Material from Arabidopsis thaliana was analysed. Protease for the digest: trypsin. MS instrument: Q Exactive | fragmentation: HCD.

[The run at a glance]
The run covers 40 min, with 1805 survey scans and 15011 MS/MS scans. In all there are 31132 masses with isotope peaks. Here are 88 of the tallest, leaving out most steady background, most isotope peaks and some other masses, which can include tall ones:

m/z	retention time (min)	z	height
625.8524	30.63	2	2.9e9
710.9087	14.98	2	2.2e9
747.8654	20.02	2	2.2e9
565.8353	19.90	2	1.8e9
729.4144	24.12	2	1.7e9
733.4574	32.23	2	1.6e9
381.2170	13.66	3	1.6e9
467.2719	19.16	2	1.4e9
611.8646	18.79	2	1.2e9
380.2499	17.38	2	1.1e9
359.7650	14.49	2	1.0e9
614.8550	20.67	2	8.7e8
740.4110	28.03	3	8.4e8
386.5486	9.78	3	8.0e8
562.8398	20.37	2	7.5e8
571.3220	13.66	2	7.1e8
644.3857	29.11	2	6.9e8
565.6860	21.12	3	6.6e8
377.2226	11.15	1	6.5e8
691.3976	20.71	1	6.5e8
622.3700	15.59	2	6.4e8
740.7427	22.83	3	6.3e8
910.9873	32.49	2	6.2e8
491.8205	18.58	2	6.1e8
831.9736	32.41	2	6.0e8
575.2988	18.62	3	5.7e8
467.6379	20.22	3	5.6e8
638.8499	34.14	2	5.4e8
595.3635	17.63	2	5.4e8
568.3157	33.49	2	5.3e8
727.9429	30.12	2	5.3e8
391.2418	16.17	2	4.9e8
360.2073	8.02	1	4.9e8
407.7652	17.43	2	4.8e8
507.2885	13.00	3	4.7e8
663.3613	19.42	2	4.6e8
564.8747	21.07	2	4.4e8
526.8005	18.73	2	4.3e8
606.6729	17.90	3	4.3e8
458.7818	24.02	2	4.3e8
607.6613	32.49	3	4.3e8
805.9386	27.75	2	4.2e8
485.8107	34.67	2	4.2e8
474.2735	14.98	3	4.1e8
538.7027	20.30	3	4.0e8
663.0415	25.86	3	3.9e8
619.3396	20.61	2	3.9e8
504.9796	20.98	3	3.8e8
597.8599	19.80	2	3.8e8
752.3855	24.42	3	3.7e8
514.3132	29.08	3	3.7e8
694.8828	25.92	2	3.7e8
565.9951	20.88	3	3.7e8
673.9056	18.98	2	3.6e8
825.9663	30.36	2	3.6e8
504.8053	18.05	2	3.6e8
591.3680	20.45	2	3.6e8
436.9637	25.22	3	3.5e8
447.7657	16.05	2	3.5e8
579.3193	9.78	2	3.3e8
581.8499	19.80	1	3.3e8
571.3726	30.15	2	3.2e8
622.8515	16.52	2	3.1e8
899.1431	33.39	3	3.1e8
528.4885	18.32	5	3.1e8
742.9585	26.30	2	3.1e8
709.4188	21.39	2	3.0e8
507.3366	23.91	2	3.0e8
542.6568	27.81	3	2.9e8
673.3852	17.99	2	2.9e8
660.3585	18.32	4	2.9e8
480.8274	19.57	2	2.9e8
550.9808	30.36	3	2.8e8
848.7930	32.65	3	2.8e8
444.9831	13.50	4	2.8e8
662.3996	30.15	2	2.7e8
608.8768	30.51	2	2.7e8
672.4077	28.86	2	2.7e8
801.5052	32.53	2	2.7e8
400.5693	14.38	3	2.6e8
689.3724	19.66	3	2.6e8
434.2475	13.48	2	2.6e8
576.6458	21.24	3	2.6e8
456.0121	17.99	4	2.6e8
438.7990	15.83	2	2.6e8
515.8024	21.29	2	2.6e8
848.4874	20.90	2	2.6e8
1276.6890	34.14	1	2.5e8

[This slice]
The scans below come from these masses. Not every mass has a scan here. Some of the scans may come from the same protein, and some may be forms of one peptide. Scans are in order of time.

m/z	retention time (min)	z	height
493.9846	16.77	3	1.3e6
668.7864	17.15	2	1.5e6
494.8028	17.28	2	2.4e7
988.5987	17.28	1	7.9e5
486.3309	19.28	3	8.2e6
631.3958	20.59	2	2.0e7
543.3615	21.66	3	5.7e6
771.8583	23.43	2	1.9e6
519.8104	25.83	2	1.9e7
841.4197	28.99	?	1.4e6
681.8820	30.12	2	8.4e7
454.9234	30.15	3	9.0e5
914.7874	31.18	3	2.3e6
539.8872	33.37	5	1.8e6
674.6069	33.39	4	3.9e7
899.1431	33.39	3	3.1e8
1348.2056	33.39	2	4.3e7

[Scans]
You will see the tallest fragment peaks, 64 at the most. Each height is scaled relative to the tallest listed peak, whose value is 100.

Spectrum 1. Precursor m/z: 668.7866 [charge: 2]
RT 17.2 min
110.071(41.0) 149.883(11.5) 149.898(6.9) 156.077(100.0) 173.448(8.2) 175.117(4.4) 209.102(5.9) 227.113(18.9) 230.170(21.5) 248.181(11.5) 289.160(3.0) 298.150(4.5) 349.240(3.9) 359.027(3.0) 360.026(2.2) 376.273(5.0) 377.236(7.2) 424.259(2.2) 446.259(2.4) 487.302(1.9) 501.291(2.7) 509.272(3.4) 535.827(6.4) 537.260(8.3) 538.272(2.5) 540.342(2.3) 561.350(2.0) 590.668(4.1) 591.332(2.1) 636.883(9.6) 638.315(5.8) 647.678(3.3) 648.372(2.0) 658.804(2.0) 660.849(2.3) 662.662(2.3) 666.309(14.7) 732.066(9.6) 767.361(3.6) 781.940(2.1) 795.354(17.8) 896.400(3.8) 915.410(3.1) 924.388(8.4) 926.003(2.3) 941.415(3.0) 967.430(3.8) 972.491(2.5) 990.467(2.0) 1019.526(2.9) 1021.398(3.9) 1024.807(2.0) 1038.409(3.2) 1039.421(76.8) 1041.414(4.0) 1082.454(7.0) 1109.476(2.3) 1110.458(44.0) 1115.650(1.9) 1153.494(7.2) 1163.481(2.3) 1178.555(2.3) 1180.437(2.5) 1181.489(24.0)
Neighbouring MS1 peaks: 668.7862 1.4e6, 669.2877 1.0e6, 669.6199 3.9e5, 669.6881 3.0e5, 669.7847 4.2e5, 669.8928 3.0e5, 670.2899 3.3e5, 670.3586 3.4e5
Peak identities:
  156.077 y1 +H
  227.113 y2 +A
  298.150 y3 +A
  377.236 b1 +(tmt)-F
  666.309 b3 +C(cam)E
  795.354 b4 +E
  924.388 b5 +E
  1039.421 b6 +D
  1110.458 b7 +A
  1181.489 b8 +A
  209.102 y2-H2O
  1163.481 b8-H2O
  349.240 a1
  509.272 a2
  638.315 a3
  767.361 a4
  896.400 a5
  1153.494 a8
  110.071 immonium H
  230.170 cleaved tag
Plausible peptides:
1) (tmt)-FC(cam)EEEDAAH (prob. 0.99)

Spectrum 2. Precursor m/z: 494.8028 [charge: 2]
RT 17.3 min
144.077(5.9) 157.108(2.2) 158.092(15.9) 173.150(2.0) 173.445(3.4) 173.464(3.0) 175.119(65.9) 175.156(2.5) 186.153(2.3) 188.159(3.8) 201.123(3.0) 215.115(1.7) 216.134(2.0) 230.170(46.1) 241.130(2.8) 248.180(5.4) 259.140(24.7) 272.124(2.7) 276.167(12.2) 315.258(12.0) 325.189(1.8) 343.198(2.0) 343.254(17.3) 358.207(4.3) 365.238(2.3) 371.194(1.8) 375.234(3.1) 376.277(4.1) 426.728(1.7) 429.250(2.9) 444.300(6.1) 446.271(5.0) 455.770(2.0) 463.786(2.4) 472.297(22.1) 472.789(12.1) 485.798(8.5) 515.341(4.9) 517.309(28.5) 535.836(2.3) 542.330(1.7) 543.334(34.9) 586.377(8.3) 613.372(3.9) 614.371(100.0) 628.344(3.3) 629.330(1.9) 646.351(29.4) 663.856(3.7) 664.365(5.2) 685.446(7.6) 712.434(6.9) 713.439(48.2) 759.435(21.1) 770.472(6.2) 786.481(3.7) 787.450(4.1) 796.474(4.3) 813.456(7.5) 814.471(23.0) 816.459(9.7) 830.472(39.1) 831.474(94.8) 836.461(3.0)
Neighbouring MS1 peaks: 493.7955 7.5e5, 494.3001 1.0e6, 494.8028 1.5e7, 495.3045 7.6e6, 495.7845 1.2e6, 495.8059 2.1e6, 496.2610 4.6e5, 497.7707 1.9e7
Peak identities:
  175.119 y1 +R
  276.167 y2 +T
  375.234 y3 +V
  446.271 y4 +A
  517.309 y5 +A
  646.351 y6 +E
  343.254 b1 +(tmt)-L
  472.297 b2 +E
  543.334 b3 +A
  614.371 b4 +A
  713.439 b5 +V
  157.108 y1-H2O
  158.092 y1-NH3
  259.140 y2-NH3
  358.207 y3-NH3
  628.344 y6-H2O
  629.330 y6-NH3
  796.474 b6-H2O
  315.258 a1
  444.300 a2
  515.341 a3
  586.377 a4
  685.446 a5
  485.798 prec-H2O^2+
  201.123 internal VT
  272.124 internal EAA
  343.198 internal AAVT
  371.194 internal EAAV
  230.170 cleaved tag
Plausible peptides:
1) (tmt)-LEAAVTR (prob. 0.99)

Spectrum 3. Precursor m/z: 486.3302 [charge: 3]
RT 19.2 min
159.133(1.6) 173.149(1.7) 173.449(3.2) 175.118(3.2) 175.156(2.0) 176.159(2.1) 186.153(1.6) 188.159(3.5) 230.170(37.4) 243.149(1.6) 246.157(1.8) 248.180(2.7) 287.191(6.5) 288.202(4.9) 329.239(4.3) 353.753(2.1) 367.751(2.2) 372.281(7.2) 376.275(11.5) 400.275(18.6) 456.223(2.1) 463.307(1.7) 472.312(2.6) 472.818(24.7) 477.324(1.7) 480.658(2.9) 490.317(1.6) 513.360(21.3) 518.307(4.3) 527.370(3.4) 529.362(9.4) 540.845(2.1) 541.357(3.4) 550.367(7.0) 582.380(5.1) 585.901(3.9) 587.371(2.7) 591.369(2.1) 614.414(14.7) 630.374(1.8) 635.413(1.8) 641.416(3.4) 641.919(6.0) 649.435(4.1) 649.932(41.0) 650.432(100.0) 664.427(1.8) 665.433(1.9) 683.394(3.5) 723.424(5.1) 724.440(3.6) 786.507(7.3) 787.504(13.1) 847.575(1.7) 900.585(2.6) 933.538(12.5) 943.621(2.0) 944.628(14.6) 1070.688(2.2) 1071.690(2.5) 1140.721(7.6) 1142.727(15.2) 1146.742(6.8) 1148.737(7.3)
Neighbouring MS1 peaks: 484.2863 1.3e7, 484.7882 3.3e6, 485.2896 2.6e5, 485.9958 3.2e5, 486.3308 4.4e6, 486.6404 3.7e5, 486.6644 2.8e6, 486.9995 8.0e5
Peak identities:
  376.275 y1 +K(tmt)
  847.575 y3 +NK(tmt)
  944.628 y4 +P
  472.818 y4^2+
  529.362 y5^2+ +L
  585.901 y6^2+ +L
  287.191 b1 +(tmt)-G
  400.275 b2 +L
  513.360 b3 +L
  541.357 b6^2+ +PNK(tmt)
  372.281 a2
  480.658 prec-NH3^3+
  230.170 cleaved tag
Plausible peptides:
1) (tmt)-GLLPNK(tmt)K(tmt) (prob. 0.98)

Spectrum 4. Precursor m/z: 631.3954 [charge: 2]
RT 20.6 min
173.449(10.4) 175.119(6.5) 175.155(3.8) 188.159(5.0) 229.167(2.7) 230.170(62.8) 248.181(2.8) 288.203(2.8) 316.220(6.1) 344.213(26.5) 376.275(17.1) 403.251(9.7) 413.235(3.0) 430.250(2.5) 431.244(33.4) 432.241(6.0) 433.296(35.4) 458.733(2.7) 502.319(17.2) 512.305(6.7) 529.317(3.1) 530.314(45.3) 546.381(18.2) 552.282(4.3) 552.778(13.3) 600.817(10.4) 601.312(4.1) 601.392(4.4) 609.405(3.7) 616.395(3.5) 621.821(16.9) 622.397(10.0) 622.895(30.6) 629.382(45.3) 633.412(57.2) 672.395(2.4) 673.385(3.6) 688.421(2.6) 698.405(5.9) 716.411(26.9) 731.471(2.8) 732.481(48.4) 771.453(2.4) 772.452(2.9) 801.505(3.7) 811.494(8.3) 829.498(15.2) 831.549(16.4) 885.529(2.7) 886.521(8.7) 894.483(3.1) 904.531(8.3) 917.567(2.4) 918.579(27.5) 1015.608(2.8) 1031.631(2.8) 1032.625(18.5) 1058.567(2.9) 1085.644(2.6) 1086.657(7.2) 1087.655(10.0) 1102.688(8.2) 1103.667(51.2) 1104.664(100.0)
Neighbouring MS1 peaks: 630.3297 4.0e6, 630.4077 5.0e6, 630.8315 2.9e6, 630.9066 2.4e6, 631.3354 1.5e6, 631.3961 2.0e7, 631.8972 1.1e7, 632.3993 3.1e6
Peak identities:
  376.275 y1 +K(tmt)
  433.296 y2 +G
  546.381 y3 +L
  633.412 y4 +S
  732.481 y5 +V
  831.549 y6 +V
  918.579 y7 +S
  344.213 b1 +(tmt)-N
  431.244 b2 +S
  530.314 b3 +V
  629.382 b4 +V
  716.411 b5 +S
  829.498 b6 +L
  886.521 b7 +G
  413.235 b2-H2O
  512.305 b3-H2O
  698.405 b5-H2O
  811.494 b6-H2O
  316.220 a1
  403.251 a2
  502.319 a3
  688.421 a5
  801.505 a6
  622.397 prec-H2O^2+
  230.170 cleaved tag
Plausible peptides:
1) (tmt)-NSVVSLGK(tmt) (prob. 0.99)

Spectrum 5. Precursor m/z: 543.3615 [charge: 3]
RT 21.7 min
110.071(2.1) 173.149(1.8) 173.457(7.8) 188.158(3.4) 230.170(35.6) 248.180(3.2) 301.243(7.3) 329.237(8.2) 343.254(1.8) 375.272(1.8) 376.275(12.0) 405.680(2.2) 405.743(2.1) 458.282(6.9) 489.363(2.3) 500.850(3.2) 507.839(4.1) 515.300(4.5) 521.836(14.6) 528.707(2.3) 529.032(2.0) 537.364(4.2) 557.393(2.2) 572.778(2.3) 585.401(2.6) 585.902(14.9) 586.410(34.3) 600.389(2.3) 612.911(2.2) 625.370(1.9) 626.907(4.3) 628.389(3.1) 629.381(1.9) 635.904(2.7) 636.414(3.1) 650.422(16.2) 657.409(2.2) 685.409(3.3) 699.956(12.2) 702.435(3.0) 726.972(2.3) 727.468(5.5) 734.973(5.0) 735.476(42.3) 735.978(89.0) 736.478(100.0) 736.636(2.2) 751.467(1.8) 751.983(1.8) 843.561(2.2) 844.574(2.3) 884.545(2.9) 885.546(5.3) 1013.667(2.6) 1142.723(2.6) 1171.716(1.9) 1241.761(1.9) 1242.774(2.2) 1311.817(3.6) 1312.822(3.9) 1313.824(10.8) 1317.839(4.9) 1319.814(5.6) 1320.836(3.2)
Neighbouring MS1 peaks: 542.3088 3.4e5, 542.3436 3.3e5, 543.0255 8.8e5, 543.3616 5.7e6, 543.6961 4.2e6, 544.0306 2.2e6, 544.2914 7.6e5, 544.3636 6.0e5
Peak identities:
  376.275 y1 +K(tmt)
  489.363 y2 +L
  586.410 y3 +P
  500.850 y5^2+ +GK(tmt)
  557.393 y6^2+ +L
  585.902 y7^2+ +G
  650.422 y8^2+ +E
  329.237 b1 +(tmt)-V
  458.282 b2 +E
  515.300 b3 +G
  628.389 b4 +L
  685.409 b5 +G
  521.836 b6^2+ +K(tmt)
  626.907 b8^2+ +PL
  301.243 a1
  600.389 a4
  657.409 a5
  537.364 prec-H2O^3+
  230.170 cleaved tag
Plausible peptides:
1) (tmt)-VEGLGK(tmt)PLK(tmt) (prob. 0.98)

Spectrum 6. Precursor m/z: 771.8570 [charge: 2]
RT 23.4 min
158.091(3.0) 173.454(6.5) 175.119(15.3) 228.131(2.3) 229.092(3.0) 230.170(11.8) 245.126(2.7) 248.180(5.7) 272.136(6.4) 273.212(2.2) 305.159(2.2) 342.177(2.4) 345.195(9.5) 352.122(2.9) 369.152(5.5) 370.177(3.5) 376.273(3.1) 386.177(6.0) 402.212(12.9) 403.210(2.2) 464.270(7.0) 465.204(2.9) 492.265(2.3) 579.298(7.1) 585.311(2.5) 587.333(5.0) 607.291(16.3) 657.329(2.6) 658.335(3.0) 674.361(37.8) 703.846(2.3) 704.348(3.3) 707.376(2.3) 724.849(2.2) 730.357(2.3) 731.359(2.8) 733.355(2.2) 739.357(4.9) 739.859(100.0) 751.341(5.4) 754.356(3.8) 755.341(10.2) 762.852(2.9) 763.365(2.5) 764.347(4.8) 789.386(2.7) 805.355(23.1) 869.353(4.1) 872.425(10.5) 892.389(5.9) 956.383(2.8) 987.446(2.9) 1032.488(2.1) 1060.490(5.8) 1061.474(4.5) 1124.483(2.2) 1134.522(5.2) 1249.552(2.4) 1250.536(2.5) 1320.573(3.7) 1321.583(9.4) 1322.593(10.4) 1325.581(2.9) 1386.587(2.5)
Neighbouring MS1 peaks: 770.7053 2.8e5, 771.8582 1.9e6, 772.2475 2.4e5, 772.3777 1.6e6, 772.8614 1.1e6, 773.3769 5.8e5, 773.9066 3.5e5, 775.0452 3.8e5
Peak identities:
  175.119 y1 +R
  587.333 y5
  674.361 y6 +S
  789.386 y7 +D
  345.195 b1 +(tmt)-D
  492.265 b2 +F
  607.291 b3 +D
  869.353 b5 +M(ox)D
  956.383 b6 +S
  1124.483 b8 +PA
  158.091 y1-NH3
  305.159 y2-NH3
  402.212 y3-NH3
  657.329 y6-NH3
  872.425 y8-CH4SO
  987.446 y9-CH4SO
  1134.522 y10-CH4SO
  805.355 b5-CH4SO
  892.389 b6-CH4SO
  464.270 a2
  579.298 a3
  739.859 prec-CH4SO^2+
  762.852 prec-H2O^2+
  230.170 cleaved tag
Plausible peptides:
1) (tmt)-DFDM(ox)DSPAPFR (prob. 0.99)

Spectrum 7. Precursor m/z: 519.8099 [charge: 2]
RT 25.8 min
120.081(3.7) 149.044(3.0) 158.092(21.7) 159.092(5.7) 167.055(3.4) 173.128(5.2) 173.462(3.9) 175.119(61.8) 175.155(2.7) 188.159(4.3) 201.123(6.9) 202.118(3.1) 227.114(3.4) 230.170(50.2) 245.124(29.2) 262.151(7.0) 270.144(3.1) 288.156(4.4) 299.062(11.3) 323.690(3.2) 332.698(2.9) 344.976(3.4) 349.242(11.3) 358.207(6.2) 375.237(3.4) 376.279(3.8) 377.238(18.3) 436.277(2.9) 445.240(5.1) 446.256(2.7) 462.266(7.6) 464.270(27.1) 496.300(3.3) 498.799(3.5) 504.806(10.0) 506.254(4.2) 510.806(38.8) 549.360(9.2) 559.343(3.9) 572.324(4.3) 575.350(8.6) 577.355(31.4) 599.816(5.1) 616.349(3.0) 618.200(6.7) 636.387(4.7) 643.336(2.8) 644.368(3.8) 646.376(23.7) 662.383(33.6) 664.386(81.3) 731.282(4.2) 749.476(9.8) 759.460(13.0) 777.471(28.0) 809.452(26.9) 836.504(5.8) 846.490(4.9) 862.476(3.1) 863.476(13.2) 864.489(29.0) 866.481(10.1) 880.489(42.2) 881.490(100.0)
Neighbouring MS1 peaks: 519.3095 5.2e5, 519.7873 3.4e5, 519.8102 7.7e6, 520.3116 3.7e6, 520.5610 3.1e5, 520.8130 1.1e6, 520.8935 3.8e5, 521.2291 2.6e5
Peak identities:
  175.119 y1 +R
  262.151 y2 +S
  375.237 y3 +L
  462.266 y4 +S
  575.350 y5 +I
  662.383 y6 +S
  377.238 b1 +(tmt)-F
  464.270 b2 +S
  577.355 b3 +I
  664.386 b4 +S
  777.471 b5 +L
  158.092 y1-NH3
  245.124 y2-NH3
  358.207 y3-NH3
  445.240 y4-NH3
  644.368 y6-H2O
  446.256 b2-H2O
  559.343 b3-H2O
  646.376 b4-H2O
  759.460 b5-H2O
  846.490 b6-H2O
  349.242 a1
  436.277 a2
  549.360 a3
  636.387 a4
  749.476 a5
  510.806 prec-H2O^2+
  173.128 internal SI-CO
  201.123 internal SI
  270.144 internal SIS-H2O
  288.156 internal SIS
  120.081 immonium F
  230.170 cleaved tag
Plausible peptides:
1) (tmt)-FSISLSR (prob. 0.50)
2) (tmt)-FSLSLSR (prob. 0.50)

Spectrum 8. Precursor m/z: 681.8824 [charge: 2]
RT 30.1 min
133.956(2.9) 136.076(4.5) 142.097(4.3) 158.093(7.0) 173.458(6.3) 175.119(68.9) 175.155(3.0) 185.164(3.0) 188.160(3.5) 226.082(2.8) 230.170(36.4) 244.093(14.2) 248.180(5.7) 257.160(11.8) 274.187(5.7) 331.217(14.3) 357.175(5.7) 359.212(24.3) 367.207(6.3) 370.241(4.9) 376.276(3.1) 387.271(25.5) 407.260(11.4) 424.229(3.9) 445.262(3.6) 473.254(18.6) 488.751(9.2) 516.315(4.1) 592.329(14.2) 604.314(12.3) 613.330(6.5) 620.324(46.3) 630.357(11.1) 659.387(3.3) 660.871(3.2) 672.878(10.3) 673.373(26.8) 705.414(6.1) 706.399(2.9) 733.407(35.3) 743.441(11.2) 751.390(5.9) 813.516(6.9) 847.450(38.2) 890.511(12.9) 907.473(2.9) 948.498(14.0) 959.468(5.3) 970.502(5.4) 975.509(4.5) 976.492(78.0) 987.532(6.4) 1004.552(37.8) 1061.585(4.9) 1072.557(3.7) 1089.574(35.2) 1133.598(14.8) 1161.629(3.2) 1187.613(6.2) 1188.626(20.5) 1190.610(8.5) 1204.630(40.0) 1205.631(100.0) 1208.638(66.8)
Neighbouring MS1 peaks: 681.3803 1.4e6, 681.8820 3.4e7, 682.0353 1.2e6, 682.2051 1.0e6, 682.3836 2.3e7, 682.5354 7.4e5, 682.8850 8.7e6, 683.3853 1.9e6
Peak identities:
  175.119 y1 +R
  274.187 y2 +V
  387.271 y3 +L
  516.315 y4 +E
  630.357 y5 +N
  743.441 y6 +I
  890.511 y7 +F
  1004.552 y8 +N
  359.212 b1 +(tmt)-E
  473.254 b2 +N
  620.324 b3 +F
  733.407 b4 +I
  847.450 b5 +N
  976.492 b6 +E
  1089.574 b7 +L
  158.093 y1-NH3
  257.160 y2-NH3
  370.241 y3-NH3
  613.330 y5-NH3
  987.532 y8-NH3
  959.468 b6-NH3
  1072.557 b7-NH3
  331.217 a1
  445.262 a2
  592.329 a3
  705.414 a4
  948.498 a6
  1061.585 a7
  672.878 prec-H2O^2+
  673.373 prec-NH3^2+
  226.082 internal NE-H2O
  244.093 internal NE
  357.175 internal INE
  230.170 cleaved tag
Plausible peptides:
1) (tmt)-ENFINELVR (prob. 0.99)

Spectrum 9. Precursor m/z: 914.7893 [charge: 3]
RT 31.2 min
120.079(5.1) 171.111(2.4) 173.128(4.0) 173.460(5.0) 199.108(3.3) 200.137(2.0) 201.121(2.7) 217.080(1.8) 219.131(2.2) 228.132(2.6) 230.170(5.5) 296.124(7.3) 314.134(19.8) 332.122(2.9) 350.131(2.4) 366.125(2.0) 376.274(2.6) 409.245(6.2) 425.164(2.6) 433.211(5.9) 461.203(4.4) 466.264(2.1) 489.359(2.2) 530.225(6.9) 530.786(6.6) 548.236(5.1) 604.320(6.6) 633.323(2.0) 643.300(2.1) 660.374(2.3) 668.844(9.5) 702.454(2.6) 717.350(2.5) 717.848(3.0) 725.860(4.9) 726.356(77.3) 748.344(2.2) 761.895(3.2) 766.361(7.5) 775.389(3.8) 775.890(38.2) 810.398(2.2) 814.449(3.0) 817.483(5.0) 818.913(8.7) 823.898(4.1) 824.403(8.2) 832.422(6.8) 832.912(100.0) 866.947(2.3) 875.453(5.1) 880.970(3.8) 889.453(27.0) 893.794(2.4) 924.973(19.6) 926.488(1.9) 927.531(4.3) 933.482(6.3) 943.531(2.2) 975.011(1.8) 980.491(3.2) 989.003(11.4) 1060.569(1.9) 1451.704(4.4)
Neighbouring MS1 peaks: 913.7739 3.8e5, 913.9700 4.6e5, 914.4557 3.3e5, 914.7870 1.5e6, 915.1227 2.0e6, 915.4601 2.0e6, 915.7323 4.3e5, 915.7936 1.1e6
Peak identities:
  219.131 y2 +LS
  766.361 y7
  702.454 b2 +(tmt)-K(tmt)D
  817.483 b3 +D
  409.245 b3^2+
  466.264 b4^2+ +N
  1060.569 b5 +E
  530.786 b5^2+
  604.320 b6^2+ +F
  668.844 b7^2+ +E
  1451.704 b8 +D
  726.356 b8^2+
  775.890 b9^2+ +V
  832.912 b10^2+ +N
  889.453 b11^2+ +I
  924.973 b12^2+ +A
  989.003 b13^2+ +Q
  201.121 y2-H2O
  748.344 y7-H2O
  717.350 b8-H2O^2+
  717.848 b8-NH3^2+
  824.403 b10-NH3^2+
  980.491 b13-NH3^2+
  199.108 internal PT
  217.080 internal TD
  228.132 internal NI
  296.124 internal PTD-H2O
  314.134 internal PTD
  461.203 internal PTDF
  548.236 internal PTDFS
  120.079 immonium F
  230.170 cleaved tag
Plausible peptides:
1) (tmt)-K(tmt)DDNEFEDVNIAQPTDFSLS (prob. 0.99)

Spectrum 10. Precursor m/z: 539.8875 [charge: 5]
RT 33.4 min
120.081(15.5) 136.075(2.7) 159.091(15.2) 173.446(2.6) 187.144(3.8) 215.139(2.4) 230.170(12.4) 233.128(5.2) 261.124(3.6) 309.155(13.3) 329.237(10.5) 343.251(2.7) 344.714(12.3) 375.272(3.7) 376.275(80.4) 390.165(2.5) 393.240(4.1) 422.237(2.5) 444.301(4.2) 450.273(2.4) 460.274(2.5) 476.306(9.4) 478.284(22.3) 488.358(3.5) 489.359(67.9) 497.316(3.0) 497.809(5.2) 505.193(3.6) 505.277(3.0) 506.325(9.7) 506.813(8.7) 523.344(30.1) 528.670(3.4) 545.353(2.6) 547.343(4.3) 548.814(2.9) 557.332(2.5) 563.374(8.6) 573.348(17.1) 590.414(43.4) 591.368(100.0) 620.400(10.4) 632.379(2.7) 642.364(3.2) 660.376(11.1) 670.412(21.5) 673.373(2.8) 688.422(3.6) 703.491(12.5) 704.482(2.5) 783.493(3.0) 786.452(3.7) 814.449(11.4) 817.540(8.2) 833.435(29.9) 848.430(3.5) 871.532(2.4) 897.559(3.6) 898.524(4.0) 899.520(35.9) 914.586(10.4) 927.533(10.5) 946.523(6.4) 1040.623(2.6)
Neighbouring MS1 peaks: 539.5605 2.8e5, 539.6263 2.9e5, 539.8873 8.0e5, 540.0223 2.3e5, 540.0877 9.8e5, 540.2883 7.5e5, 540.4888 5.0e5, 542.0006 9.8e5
Peak identities:
  376.275 y1 +K(tmt)
  489.359 y2 +I
  620.400 y3 +M
  343.251 b1 +(tmt)-L
  444.301 b2 +T
  573.348 b3 +E
  660.376 b4 +S
  814.449 b6 +PG
  927.533 b7 +L
  1040.623 b8 +I
  642.364 b4-H2O
  545.353 a3
  632.379 a4
  786.452 a6
  390.165 internal PYE
  505.193 internal PYED
  136.075 immonium Y
  159.091 immonium W
  230.170 cleaved tag
Plausible peptides:
1) (tmt)-LTESPGLINSSPYEDGWMIK(tmt) (prob. 0.99)
Probably co-isolated: (tmt)-VFNQDLFFK(tmt), 3+, precursor 539.31. Ions: b2 476.306, y2 523.344, y3 670.412, y4 783.493, b5 833.435, y5 898.524, b6 946.523

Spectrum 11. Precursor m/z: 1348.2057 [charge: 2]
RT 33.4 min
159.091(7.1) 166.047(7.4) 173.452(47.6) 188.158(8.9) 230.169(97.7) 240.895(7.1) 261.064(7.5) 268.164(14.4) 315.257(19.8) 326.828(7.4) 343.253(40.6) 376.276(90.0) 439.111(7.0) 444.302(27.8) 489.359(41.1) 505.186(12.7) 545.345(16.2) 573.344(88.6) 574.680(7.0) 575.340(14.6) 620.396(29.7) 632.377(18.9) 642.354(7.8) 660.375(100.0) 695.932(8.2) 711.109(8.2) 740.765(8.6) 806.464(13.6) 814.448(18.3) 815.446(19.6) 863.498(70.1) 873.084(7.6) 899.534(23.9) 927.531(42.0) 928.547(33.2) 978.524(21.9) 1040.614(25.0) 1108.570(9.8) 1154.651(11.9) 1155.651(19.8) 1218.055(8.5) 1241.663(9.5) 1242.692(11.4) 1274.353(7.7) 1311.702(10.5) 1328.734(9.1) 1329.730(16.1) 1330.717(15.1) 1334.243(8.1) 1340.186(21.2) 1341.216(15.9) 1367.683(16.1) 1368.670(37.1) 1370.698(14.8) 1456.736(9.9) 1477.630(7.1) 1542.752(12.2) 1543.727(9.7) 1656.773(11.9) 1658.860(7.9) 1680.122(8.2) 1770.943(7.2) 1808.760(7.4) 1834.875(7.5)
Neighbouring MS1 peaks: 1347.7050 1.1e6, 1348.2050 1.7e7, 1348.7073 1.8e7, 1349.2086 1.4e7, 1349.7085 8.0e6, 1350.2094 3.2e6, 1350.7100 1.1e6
Same neutral mass as scan 10, in a different charge state and at about the same time. Shared peaks include that scan's b3, b4, b6, b7, b8, y1, y2 and y3.
Peak identities:
  376.276 y1 +K(tmt)
  489.359 y2 +I
  620.396 y3 +M
  863.498 y5 +GW
  978.524 y6 +D
  1367.683 y9 +PYE
  343.253 b1 +(tmt)-L
  444.302 b2 +T
  573.344 b3 +E
  660.375 b4 +S
  814.448 b6 +PG
  927.531 b7 +L
  1040.614 b8 +I
  1154.651 b9 +N
  1328.734 b11 +SS
  1311.702 b11-NH3
  315.257 a1
  545.345 a3
  632.377 a4
  899.534 a7
  268.164 internal PGL
  159.091 immonium W
  230.169 cleaved tag
Plausible peptides:
1) (tmt)-LTESPGLINSSPYEDGWMIK(tmt) (prob. 0.99)

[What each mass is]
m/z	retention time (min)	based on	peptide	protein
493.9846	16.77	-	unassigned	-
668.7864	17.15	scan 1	(tmt)-FC(cam)EEEDAAH	GDH1 (or a close relative)
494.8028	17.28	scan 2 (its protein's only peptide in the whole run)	(tmt)-LEAAVTR	Adenylyl cyclase-associated protein (A0A7G2F4Q9) (rests on one peptide)
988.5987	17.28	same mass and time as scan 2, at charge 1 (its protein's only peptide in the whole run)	(tmt)-LEAAVTR	Adenylyl cyclase-associated protein (A0A7G2F4Q9) (rests on one peptide)
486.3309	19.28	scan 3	(tmt)-GLLPNK(tmt)K(tmt)	REC1
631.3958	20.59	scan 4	(tmt)-NSVVSLGK(tmt)	REC1
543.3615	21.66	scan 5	(tmt)-VEGLGK(tmt)PLK(tmt)	REC1
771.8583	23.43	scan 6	(tmt)-DFDM(ox)DSPAPFR	REC1
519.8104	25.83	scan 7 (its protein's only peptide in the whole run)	(tmt)-FSISLSR (I or L uncertain)	PDF1B (rests on one peptide)
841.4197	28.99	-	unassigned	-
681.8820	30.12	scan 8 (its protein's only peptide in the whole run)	(tmt)-ENFINELVR	RPL7C (or a close relative) (rests on one peptide)
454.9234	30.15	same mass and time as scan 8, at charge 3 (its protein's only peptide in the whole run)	(tmt)-ENFINELVR	RPL7C (or a close relative) (rests on one peptide)
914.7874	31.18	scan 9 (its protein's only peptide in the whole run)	(tmt)-K(tmt)DDNEFEDVNIAQPTDFSLS	Ubiquitin-like domain-containing protein (A0A5S9YEY4) (rests on one peptide)
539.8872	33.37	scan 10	(tmt)-LTESPGLINSSPYEDGWMIK(tmt)	GDH1 (or a close relative)
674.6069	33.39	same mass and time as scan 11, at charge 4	(tmt)-LTESPGLINSSPYEDGWMIK(tmt)	GDH1 (or a close relative)
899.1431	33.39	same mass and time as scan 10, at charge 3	(tmt)-LTESPGLINSSPYEDGWMIK(tmt)	GDH1 (or a close relative)
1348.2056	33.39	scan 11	(tmt)-LTESPGLINSSPYEDGWMIK(tmt)	GDH1 (or a close relative)

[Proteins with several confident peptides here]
- Scans 1, 10 and 11: 2 peptides of Glycine cleavage system H protein 1, mitochondrial (GDH1, P25855). These scans cover residues 117-136 and 157-165 of its 165 residues. Each could also come from a close relative.
- Scans 3, 4, 5 and 6: 4 peptides of Protein REDUCED CHLOROPLAST COVERAGE 1 (REC1, F4HS99). These scans cover residues 585-593, 841-851, 1389-1396 and 1558-1564 of its 1797 residues.